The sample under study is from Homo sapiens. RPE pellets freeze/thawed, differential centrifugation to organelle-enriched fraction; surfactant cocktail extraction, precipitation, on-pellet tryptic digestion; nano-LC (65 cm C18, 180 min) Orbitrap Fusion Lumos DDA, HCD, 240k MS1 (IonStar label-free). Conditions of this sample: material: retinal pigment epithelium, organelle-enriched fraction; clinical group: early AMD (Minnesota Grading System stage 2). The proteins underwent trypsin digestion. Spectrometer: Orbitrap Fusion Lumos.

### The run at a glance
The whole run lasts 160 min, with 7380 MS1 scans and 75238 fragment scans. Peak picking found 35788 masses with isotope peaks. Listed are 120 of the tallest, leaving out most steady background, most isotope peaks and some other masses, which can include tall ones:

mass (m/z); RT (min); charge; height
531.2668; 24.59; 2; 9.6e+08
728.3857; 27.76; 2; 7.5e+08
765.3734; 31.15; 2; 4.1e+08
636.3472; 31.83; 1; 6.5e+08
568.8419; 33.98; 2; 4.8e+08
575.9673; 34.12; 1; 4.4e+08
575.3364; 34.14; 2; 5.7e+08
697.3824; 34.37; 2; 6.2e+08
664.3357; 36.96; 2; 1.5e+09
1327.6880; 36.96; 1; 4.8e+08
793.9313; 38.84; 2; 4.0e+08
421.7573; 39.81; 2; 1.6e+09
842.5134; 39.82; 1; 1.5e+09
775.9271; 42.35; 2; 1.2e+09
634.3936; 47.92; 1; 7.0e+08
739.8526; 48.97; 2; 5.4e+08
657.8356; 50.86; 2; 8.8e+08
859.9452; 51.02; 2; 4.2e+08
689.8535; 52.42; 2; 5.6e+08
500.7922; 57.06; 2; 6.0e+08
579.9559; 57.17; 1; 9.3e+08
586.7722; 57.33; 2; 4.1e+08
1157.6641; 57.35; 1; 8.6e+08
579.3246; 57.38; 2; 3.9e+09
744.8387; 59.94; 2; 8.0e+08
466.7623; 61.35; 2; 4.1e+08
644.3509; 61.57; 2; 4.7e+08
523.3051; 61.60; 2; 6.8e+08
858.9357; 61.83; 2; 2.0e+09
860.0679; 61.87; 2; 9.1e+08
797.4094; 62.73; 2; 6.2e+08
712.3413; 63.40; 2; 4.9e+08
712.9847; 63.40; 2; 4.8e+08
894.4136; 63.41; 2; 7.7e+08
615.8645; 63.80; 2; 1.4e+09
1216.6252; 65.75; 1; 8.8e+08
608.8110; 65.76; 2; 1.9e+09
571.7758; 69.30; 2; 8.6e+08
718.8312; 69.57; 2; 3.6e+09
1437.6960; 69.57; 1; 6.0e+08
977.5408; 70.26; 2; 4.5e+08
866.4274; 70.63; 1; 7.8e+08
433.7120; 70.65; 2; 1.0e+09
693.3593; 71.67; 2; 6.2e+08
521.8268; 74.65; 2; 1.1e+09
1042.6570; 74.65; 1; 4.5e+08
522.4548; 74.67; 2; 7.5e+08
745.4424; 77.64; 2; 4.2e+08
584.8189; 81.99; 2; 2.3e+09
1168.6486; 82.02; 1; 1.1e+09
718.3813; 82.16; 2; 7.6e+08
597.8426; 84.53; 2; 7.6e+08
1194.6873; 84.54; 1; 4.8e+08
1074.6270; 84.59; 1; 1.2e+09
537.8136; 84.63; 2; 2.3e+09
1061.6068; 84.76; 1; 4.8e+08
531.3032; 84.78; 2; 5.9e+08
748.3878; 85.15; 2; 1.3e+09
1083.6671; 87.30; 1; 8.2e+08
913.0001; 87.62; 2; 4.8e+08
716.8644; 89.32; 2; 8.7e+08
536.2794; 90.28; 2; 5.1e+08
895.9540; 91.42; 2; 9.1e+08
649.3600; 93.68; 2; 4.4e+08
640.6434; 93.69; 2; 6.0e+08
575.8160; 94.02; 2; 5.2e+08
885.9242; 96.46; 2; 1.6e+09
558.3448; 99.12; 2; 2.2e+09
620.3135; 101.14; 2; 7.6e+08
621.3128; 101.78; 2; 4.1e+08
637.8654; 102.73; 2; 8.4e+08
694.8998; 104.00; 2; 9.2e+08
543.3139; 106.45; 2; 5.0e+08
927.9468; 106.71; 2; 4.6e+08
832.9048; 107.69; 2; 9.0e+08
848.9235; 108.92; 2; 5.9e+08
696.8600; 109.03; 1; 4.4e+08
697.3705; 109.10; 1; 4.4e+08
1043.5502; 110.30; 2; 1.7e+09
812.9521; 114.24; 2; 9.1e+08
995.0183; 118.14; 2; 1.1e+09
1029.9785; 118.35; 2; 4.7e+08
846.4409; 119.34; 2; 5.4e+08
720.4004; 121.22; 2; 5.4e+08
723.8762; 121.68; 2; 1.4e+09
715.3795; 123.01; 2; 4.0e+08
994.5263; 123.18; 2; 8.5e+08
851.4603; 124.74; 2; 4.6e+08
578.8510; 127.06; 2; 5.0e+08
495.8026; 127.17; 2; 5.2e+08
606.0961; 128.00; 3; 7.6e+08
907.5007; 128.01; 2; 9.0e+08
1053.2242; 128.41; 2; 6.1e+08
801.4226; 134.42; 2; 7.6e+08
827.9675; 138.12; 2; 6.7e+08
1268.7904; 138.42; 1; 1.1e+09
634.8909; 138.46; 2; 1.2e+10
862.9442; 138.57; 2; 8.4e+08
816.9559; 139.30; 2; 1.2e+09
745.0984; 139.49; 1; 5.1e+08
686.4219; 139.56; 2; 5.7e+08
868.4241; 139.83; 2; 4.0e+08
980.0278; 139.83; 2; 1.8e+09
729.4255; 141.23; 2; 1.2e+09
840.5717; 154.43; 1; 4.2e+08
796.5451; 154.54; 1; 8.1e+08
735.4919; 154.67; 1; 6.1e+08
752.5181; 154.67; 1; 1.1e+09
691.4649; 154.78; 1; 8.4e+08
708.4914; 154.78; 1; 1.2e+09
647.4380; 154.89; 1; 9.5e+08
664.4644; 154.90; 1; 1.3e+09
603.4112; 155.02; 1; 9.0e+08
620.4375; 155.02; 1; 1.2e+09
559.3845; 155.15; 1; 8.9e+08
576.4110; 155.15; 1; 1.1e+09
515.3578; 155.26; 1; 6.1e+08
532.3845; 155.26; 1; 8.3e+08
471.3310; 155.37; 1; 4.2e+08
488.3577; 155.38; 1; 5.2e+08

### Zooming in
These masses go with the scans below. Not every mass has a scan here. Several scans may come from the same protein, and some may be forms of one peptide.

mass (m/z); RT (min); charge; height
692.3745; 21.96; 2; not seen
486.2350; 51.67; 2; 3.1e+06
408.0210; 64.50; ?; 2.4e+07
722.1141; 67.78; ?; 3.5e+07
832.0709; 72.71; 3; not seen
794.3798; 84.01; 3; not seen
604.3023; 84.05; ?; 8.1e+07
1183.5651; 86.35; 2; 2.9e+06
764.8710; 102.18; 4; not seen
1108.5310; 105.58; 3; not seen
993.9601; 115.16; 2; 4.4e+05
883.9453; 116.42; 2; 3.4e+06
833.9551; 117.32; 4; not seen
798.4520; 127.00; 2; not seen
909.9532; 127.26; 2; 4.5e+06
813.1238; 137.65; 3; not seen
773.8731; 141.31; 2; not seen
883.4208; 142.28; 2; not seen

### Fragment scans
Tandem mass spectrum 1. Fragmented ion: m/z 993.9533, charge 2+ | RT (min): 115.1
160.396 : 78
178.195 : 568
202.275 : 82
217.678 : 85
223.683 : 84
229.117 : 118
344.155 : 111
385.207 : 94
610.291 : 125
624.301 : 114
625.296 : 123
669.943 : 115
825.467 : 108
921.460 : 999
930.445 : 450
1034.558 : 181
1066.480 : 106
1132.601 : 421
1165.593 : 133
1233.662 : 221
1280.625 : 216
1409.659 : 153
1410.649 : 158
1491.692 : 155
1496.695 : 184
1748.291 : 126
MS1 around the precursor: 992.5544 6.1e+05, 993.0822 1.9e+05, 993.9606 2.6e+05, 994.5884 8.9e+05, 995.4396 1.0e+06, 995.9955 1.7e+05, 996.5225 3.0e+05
Assigned peaks: y8+ 921.460; y11+ 1280.625; y13+ 1496.695; y9+ 1034.558; y12+ 1409.659; y10+ 1165.593; y5+ 624.301; b4+ 344.155
Best match: ASGQFSEDMIPTVGFNMR
Confidence: fairly confident
From: ADP-ribosylation factor-like protein 8B (ARL8B, Q9NVJ2)

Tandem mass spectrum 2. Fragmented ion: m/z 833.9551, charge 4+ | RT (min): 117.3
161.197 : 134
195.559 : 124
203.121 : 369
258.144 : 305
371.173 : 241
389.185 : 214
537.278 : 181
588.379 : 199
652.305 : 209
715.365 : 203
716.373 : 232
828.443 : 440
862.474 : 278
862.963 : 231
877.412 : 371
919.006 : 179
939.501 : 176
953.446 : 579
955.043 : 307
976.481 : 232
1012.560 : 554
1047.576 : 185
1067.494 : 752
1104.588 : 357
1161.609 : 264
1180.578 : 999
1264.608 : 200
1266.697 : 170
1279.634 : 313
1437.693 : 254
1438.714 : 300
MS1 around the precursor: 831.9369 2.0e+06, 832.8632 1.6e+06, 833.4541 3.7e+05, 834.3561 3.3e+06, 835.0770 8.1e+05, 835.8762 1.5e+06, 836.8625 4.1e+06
Assigned peaks: b9+ 1012.560; b7+ 828.443; y20++ 1104.588; y2-NH3+ 258.144; y15++ 862.474; b16++ 862.963; b6+ 715.365; y5+ 588.379; y16++ 919.006; y11+ 1266.697
Best match: LKETDQILAIN[+0.9840]GQALDQTITHQQAISILQK
Confidence: leaning
Runners-up: LKETDQILAINGQ[+0.9840]ALDQTITHQQAISILQK [doubtful]
From: Multiple PDZ domain protein (MPDZ, O75970), if the peptide is right

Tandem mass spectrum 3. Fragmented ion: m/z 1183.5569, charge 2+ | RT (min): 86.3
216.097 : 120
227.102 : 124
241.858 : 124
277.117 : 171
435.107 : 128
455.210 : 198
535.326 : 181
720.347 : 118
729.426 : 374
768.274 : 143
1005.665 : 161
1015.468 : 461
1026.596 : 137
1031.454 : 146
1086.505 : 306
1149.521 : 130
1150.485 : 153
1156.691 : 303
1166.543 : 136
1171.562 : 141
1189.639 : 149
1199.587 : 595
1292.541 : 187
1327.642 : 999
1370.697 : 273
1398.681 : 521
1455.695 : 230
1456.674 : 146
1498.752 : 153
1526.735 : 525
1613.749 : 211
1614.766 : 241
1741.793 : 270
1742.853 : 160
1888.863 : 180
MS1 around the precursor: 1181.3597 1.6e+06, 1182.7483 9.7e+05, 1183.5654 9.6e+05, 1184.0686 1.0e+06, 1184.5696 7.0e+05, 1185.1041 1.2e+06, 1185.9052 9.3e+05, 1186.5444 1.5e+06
Assigned peaks: b12+ 1327.642; b11+ 1199.587; b15+ 1526.735; b13+ 1398.681; b9+ 1015.468; b10+ 1086.505; b14+ 1455.695; b16+ 1613.749; int(FE) 277.117; a15+ 1498.752; y12-NH3+ 1150.485; y12-H2O+ 1149.521; int(SQ) 216.097
Best match: LSELDDRADALQAGASQFETSAA
Confidence: fairly confident
From: Vesicle-associated membrane protein 2 (VAMP2, P63027) (or a close relative)

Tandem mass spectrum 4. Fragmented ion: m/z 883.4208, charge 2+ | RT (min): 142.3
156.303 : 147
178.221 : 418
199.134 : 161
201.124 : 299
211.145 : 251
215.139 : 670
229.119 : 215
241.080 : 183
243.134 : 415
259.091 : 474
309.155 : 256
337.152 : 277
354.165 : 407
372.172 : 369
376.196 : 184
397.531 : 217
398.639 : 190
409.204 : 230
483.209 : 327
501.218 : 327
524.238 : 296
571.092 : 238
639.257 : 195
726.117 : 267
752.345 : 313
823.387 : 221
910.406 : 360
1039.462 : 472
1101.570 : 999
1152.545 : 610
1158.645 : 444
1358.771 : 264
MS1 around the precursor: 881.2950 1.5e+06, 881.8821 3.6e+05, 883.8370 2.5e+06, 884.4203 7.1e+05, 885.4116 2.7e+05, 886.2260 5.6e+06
Assigned peaks: a2+ 215.139; y10+ 1152.545; int(EE) 259.091; y9+ 1039.462; b2+ 243.134; b3-H2O+ 354.165; b3+ 372.172; y8+ 910.406; b4+ 501.218; b4-H2O+ 483.209; y6+ 752.345; int(LD-CO) 201.124; y4+ 524.238; y3+ 409.204; y7+ 823.387; int(LD) 229.119; y5+ 639.257; int(EE-H2O) 241.080
Best match: ELEELLESALDDFDK
Confidence: confident
From: Peroxisomal biogenesis factor 19 (PEX19, P40855)

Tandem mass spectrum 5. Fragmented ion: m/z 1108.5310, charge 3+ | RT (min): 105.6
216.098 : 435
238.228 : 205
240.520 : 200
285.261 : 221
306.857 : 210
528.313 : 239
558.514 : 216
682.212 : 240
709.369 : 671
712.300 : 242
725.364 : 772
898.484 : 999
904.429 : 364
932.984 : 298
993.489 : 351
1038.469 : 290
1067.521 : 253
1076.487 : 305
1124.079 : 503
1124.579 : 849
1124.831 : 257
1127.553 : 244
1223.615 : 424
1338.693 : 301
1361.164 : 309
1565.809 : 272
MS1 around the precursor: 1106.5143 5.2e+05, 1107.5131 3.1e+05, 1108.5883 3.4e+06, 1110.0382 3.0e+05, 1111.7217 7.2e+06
Assigned peaks: y21++ 13C 1124.579; y7+ 725.364; y21++ 1124.079; b2+ 216.098; y11+ 1223.615; y17++ 932.984
Best match: SQTTQGSGVDDPVGEVSIQVDLFTHPGTGEHK with an M+1 precursor
Confidence: tentative
From: Protein unc-13 homolog B (UNC13B, O14795), if the peptide is right

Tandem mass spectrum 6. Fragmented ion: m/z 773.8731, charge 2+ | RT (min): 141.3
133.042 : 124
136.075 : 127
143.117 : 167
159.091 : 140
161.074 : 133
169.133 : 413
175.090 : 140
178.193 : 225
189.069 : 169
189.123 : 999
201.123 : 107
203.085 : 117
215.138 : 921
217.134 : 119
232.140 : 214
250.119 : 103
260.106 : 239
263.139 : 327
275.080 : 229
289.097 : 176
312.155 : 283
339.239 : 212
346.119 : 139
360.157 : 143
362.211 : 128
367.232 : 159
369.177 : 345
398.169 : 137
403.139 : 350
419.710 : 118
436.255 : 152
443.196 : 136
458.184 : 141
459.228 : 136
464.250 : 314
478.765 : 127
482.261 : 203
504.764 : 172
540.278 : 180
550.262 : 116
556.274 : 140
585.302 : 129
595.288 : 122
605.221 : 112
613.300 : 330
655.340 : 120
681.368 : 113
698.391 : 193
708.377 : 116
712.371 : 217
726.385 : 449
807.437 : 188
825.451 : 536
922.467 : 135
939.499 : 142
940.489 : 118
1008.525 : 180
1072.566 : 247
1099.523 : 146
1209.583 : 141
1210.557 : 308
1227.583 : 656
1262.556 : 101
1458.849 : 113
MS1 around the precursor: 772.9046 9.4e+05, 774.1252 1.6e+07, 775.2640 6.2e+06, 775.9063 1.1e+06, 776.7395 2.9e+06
Assigned peaks: y2+ 189.123; b12+ 1227.583; b8+ 825.451; b7+ 726.385; int(NC[+57.0215]AG) 403.139; int(GPVD) 369.177; b6+ 613.300; b5-H2O+ 464.250; b12-NH3+ 1210.557; int(PVD) 312.155; int(AGM) 260.106; a4+ 339.239; b5+ 482.261; a7+ 698.391; b8-H2O+ 807.437; int(C[+57.0215]AG) 289.097; a2+ 143.117; b4+ 367.232; b10+ 1099.523; int(DML) 360.157; b9+ 939.499; int(PVDML) 556.274; int(NC[+57.0215]A) 346.119; int(PVDM) 443.196; int(VDML) 459.228; b9-NH3+ 922.467; a6+ 585.302; immonium C(cam) 133.042; b6-H2O+ 595.288; b7-H2O+ 708.377; y12-NH3+ 1262.556
Best match: LGPVDMLVNC[+57.0215]AGMAV
Confidence: confident
From: 3-ketodihydrosphingosine reductase (KDSR, Q06136)

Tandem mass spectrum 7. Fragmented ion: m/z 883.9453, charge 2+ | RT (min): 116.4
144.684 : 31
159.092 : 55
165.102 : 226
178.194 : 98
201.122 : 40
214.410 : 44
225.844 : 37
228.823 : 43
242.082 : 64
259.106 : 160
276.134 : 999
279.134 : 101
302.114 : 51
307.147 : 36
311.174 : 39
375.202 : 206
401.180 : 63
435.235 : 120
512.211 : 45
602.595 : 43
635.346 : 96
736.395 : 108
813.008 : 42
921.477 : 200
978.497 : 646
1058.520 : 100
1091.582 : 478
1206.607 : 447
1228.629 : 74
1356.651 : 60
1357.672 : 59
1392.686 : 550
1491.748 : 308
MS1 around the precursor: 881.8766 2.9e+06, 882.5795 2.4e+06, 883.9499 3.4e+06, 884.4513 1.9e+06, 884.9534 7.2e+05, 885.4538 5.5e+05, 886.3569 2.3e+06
Assigned peaks: b2+ 276.134; y9+ 978.497; y12+ 1392.686; y10+ 1091.582; y11+ 1206.607; y13+ 1491.748; b3+ 375.202; y8+ 921.477; b2-NH3+ 259.106; y3+ 435.235; y6+ 736.395; y2+ 279.134; y5+ 635.346; int(VWD) 401.180; immonium W 159.092; int(WD) 302.114; int(SI) 201.122
Best match: FQVWDLGGQTSIRPY
Confidence: confident
From: ADP-ribosylation factor-like protein 1 (ARL1, P40616)

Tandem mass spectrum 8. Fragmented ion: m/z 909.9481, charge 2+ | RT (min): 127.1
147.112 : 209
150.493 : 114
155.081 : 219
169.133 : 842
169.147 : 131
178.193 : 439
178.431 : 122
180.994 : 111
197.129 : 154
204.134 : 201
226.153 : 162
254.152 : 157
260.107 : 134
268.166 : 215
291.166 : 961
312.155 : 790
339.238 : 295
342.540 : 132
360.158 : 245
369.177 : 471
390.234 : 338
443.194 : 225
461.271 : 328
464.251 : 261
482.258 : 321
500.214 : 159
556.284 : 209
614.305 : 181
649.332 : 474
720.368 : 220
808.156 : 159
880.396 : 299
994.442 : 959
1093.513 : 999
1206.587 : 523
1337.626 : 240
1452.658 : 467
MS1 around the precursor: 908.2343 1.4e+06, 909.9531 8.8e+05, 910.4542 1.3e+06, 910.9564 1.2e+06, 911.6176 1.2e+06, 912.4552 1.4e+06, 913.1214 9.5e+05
Assigned peaks: y11+ 1093.513; y3+ 291.166; y10+ 994.442; int(PV-CO) 169.133; int(PVD) 312.155; y12+ 1206.587; y7+ 649.332; int(GPVD) 369.177; y14+ 1452.658; y4+ 390.234; y5+ 461.271; b5+ 482.258; y9+ 880.396; b5-H2O+ 464.251; int(DML) 360.158; y13+ 1337.626; int(PVDM) 443.194; y8+ 720.368; int(GP) 155.081; b3+ 268.166; y1+ 147.112; y2+ 204.134; int(PV) 197.129; int(AGM) 260.107
Best match: LGPVDMLVNC[+57.0215]AGMAVSGK
Confidence: confident
From: 3-ketodihydrosphingosine reductase (KDSR, Q06136)

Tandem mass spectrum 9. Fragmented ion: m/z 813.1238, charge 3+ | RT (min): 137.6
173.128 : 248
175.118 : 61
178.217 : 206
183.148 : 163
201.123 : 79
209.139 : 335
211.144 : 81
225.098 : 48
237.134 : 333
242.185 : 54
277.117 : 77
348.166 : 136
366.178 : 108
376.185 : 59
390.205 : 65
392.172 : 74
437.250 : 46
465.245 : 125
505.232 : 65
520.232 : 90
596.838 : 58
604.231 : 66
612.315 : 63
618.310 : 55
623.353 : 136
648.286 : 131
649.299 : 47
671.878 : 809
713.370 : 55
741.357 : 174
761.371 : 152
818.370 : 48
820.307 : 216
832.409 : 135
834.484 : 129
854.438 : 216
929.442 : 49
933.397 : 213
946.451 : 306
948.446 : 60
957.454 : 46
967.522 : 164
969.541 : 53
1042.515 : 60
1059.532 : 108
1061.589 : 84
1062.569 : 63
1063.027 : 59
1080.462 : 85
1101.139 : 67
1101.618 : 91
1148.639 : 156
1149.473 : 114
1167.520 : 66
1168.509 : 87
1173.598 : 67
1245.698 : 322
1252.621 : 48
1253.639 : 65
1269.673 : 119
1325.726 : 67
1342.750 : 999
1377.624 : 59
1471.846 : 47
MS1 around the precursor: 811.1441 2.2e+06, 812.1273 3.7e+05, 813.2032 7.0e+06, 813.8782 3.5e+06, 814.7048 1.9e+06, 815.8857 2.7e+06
Assigned peaks: y14+ 1342.750; y14++ 671.878; a2+ 209.139; b2+ 237.134; y13+ 1245.698; b7+ 854.438; b6+ 741.357; b8+ 967.522; y12+ 1148.639; y13++ 623.353; b3-H2O+ 348.166; y8+ 834.484; b4+ 465.245; b3+ 366.178; int(FE) 277.117; y14-NH3+ 1325.726; int(EVFE) 505.232; int(FEL) 390.205; b5+ 612.315; y1+ 175.118; int(EVF) 376.185; b10++ 596.838; int(LK) 242.185; a4+ 437.250
Best match: HVEVFELLKPPSGGLGFSVVGLR
Confidence: confident
From: Multiple PDZ domain protein (MPDZ, O75970)

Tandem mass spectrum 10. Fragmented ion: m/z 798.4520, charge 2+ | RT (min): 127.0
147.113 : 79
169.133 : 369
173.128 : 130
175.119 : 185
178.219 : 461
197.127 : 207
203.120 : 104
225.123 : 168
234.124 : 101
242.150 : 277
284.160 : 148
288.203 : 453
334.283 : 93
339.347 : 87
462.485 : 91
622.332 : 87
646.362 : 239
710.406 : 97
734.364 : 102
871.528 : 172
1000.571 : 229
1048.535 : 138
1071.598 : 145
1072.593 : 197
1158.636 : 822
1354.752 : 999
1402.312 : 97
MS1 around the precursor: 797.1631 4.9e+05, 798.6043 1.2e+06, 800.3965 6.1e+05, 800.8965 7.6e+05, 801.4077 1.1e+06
Assigned peaks: y12+ 1354.752; y10+ 1158.636; y2+ 288.203; int(PV-CO) 169.133; b2+ 242.150; y8+ 1000.571; int(PV) 197.127; y1+ 175.119; y7+ 871.528; b2-NH3+ 225.123; int(PVS) 284.160; y9+ 1071.598
Best match: LQPVSAELLELDIR
Confidence: confident
From: Guanine nucleotide-binding protein-like 1 (GNL1, P36915)

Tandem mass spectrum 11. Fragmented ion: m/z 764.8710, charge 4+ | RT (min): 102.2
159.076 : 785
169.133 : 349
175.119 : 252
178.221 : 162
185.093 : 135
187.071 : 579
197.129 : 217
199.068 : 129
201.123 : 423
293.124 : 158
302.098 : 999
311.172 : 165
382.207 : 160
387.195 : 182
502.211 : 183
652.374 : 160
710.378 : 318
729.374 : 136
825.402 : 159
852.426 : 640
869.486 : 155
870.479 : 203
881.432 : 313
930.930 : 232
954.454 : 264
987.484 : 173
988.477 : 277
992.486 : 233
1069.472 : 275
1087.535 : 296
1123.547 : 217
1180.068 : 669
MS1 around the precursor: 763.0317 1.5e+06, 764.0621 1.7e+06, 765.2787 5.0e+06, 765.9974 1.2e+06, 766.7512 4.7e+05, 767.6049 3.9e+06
Assigned peaks: b3+ 302.098; a2+ 159.076; y20++ 1180.068; y22+++ 852.426; b2+ 187.071; int(LS) 201.123; int(PV-CO) 169.133; y6+ 710.378; y23+++ 881.432; y18++ 1087.535; y9+ 1069.472; y8+ 954.454; y1+ 175.119; y15++ 930.930; int(PV) 197.129; b5+ 502.211; y16++ 987.484; int(PVN) 311.172; int(PVNA) 382.207; y7+ 825.402; int(SP) 185.093
Best match: DADLSPVNASIIKENYEKDEDFLSSTR
Confidence: confident
From: Multiple PDZ domain protein (MPDZ, O75970)

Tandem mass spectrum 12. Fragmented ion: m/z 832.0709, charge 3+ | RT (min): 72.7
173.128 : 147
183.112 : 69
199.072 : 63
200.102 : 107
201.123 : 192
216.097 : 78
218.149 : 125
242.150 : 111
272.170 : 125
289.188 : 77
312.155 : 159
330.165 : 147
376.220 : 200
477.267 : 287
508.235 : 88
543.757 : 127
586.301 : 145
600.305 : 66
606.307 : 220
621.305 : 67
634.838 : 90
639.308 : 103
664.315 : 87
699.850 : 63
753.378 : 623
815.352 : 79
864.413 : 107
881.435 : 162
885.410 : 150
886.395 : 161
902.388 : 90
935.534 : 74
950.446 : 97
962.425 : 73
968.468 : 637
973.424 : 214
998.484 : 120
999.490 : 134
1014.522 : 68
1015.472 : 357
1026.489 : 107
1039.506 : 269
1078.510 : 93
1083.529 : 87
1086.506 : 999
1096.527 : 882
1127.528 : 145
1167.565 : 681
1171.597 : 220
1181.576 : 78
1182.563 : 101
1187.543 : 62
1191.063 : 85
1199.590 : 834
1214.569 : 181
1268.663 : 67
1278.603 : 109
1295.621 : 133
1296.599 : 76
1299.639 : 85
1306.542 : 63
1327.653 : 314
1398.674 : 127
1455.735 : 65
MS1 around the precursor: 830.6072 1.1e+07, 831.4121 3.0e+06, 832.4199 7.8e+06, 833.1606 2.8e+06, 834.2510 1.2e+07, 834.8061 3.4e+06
Against scan 3, this peptide measures about 128.09 Da heavier. Shared peaks include scan 3's b9+, b10+, b11+, b12+ and b13+.
Assigned peaks: b10+ 1086.506; y11+ 1096.527; b11+ 1199.590; y12+ 1167.565; y9+ 968.468; y7+ 753.378; b9+ 1015.472; b12+ 1327.653; y5+ 477.267; y10+ 1039.506; y6+ 606.307; a11+ 1171.597; y4+ 376.220; b2+ 201.123; y8+ 881.435; b3-H2O+ 312.155; a2+ 173.128; b3+ 330.165; y13+ 1295.621; b10++ 543.757; b13+ 1398.674; y2+ 218.149; int(LQ) 242.150; y13-NH3+ 1278.603; y20++ 1026.489; int(QA) 200.102; y8-NH3+ 864.413; y13-H2O++ 639.308; b11-NH3+ 1182.563; y9-H2O+ 950.446; y11-H2O+ 1078.510; b9++ 508.235; y23++ 1191.063; int(SQ) 216.097; b11-H2O+ 1181.576; y3+ 289.188; b2-H2O+ 183.112; b11++ 600.305; b13++ 699.850
Best match: LSELDDRADALQAGASQFETSAAK
Confidence: confident
From: Vesicle-associated membrane protein 2 (VAMP2, P63027) (or a close relative)

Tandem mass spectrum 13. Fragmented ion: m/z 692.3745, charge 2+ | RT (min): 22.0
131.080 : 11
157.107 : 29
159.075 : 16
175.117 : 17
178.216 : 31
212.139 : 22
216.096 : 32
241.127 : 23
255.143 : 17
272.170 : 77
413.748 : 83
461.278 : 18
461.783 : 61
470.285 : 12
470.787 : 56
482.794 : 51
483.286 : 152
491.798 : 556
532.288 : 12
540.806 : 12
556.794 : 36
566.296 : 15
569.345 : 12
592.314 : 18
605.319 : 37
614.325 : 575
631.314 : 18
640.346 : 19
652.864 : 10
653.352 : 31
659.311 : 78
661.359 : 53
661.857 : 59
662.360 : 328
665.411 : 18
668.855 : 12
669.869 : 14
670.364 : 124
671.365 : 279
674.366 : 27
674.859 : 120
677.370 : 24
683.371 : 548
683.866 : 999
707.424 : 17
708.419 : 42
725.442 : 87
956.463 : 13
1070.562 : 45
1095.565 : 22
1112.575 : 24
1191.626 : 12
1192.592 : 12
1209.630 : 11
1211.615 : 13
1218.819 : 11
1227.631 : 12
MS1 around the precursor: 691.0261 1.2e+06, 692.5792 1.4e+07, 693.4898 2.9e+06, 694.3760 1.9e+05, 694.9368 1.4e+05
Assigned peaks: precursor-NH3++ 683.866; y8++ 491.798; precursor-H2O++ 683.371; y8-NH3++ 483.286; y6+ 725.442; b7+ 659.311; y2+ 272.170; y8-H2O++ 482.794; y6-NH3+ 708.419; b12++ 605.319; b11++ 556.794; b3+ 216.096; y1-H2O+ 157.107; b11+ 1112.575; b11-NH3+ 1095.565; y12-NH3++ 640.346; a7+ 631.314; y2-NH3+ 255.143; y6-H2O+ 707.424; y1+ 175.117; b2+ 159.075; b10+ 956.463; y9-NH3++ 540.806; b12-H2O+ 1191.626; b12-NH3+ 1192.592; b12+ 1209.630; a2+ 131.080
Best match: SAGADTRPTVRPR
Confidence: confident
From: NADH dehydrogenase [ubiquinone] iron-sulfur protein 3, mitochondrial (NDUFS3, O75489)

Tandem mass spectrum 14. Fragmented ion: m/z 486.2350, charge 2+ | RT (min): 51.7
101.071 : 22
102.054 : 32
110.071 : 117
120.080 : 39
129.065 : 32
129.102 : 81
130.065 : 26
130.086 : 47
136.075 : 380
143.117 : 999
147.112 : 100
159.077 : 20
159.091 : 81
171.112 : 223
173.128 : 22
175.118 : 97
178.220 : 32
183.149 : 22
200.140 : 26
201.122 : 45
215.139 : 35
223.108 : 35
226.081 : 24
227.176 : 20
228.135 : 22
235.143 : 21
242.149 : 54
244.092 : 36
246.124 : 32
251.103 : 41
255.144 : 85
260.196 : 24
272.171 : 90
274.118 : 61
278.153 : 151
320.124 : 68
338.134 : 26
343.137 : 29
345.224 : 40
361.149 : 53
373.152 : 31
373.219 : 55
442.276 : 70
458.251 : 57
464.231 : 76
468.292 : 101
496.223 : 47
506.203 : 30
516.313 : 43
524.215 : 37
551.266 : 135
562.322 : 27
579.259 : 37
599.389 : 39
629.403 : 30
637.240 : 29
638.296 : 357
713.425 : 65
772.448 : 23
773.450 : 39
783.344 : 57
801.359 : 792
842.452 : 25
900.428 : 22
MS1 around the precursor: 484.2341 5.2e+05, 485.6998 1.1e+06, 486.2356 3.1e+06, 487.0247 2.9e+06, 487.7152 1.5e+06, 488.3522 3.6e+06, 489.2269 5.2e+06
Assigned peaks: a2+ 143.117; y6+ 801.359; immonium Y 136.075; y5+ 638.296; b2+ 171.112; y2+ 278.153; y4+ 551.266; y1+ 147.112; immonium W 159.091; y1-H2O+ 129.102; y3+ 464.231; int(YSS-H2O) 320.124; int(SW) 274.118; y6-H2O+ 783.344; int(SSW) 361.149; y1-NH3+ 130.086; int(YS) 251.103; int(YSSW) 524.215; int(YS-CO) 223.108; int(SW-CO) 246.124; int(SSW-H2O) 343.137; int(YSS) 338.134; y7+ 900.428
Best match: AVYSSWMK
Confidence: confident
From: Peroxisomal trans-2-enoyl-CoA reductase (PECR, Q9BY49)

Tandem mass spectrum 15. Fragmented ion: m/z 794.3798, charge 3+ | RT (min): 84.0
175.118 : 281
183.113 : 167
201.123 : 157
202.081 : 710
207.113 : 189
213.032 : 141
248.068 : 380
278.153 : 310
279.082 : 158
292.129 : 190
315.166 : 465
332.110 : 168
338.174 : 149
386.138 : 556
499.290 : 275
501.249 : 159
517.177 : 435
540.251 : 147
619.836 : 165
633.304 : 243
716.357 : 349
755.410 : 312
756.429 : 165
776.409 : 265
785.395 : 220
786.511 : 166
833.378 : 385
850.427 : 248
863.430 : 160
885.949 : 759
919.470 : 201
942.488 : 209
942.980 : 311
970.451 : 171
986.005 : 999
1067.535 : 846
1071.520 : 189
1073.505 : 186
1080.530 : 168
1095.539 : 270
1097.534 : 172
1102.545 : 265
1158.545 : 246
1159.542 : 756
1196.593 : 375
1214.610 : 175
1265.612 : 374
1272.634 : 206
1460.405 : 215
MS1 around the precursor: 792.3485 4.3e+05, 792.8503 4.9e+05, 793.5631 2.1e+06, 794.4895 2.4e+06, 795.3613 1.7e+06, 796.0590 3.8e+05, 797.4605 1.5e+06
Assigned peaks: y17++ 986.005; y18++ 1067.535; y15++ 885.949; b2+ 248.068; y1+ 175.118; y6+ 776.409; y9+ 1102.545; y14++ 850.427; y16++ 942.488
Best match: SC[+57.0215]YSLANQLELNPDFSRPNR
Confidence: fairly confident
From: Glycogen debranching enzyme (AGL, P35573)

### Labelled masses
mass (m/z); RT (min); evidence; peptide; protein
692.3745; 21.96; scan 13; SAGADTRPTVRPR; NDUFS3
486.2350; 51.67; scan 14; AVYSSWMK; PECR
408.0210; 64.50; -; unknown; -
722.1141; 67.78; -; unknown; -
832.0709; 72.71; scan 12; LSELDDRADALQAGASQFETSAAK; VAMP2 (or a close relative)
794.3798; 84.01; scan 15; SC[+57.0215]YSLANQLELNPDFSRPNR; AGL
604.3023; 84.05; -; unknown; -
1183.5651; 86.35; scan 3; LSELDDRADALQAGASQFETSAA; VAMP2 (or a close relative)
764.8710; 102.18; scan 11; DADLSPVNASIIKENYEKDEDFLSSTR; MPDZ
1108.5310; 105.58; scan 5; SQTTQGSGVDDPVGEVSIQVDLFTHPGTGEHK with an M+1 precursor (uncertain); UNC13B, if the peptide is right
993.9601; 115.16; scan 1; ASGQFSEDMIPTVGFNMR; ARL8B
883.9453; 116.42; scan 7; FQVWDLGGQTSIRPY; ARL1
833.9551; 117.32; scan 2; LKETDQILAIN[+0.9840]GQALDQTITHQQAISILQK (uncertain); MPDZ, if the peptide is right
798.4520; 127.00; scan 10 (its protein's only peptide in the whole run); LQPVSAELLELDIR; GNL1 (rests on one peptide)
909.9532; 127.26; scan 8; LGPVDMLVNC[+57.0215]AGMAVSGK; KDSR
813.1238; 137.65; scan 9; HVEVFELLKPPSGGLGFSVVGLR; MPDZ
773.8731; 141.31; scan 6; LGPVDMLVNC[+57.0215]AGMAV; KDSR
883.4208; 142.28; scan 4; ELEELLESALDDFDK; PEX19

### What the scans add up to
- Scans 3 and 12: 2 peptides of Vesicle-associated membrane protein 2 (VAMP2, P63027). These scans cover residues 60-83 of its 116 residues. Each could also come from a close relative.
- Scans 6 and 8: 2 peptides of 3-ketodihydrosphingosine reductase (KDSR, Q06136). These scans cover residues 112-129 of its 332 residues.
- Scans 9 and 11: 2 peptides of Multiple PDZ domain protein (MPDZ, O75970). These scans cover residues 134-156 and 479-505 of its 2070 residues. Scan 2 may belong here too.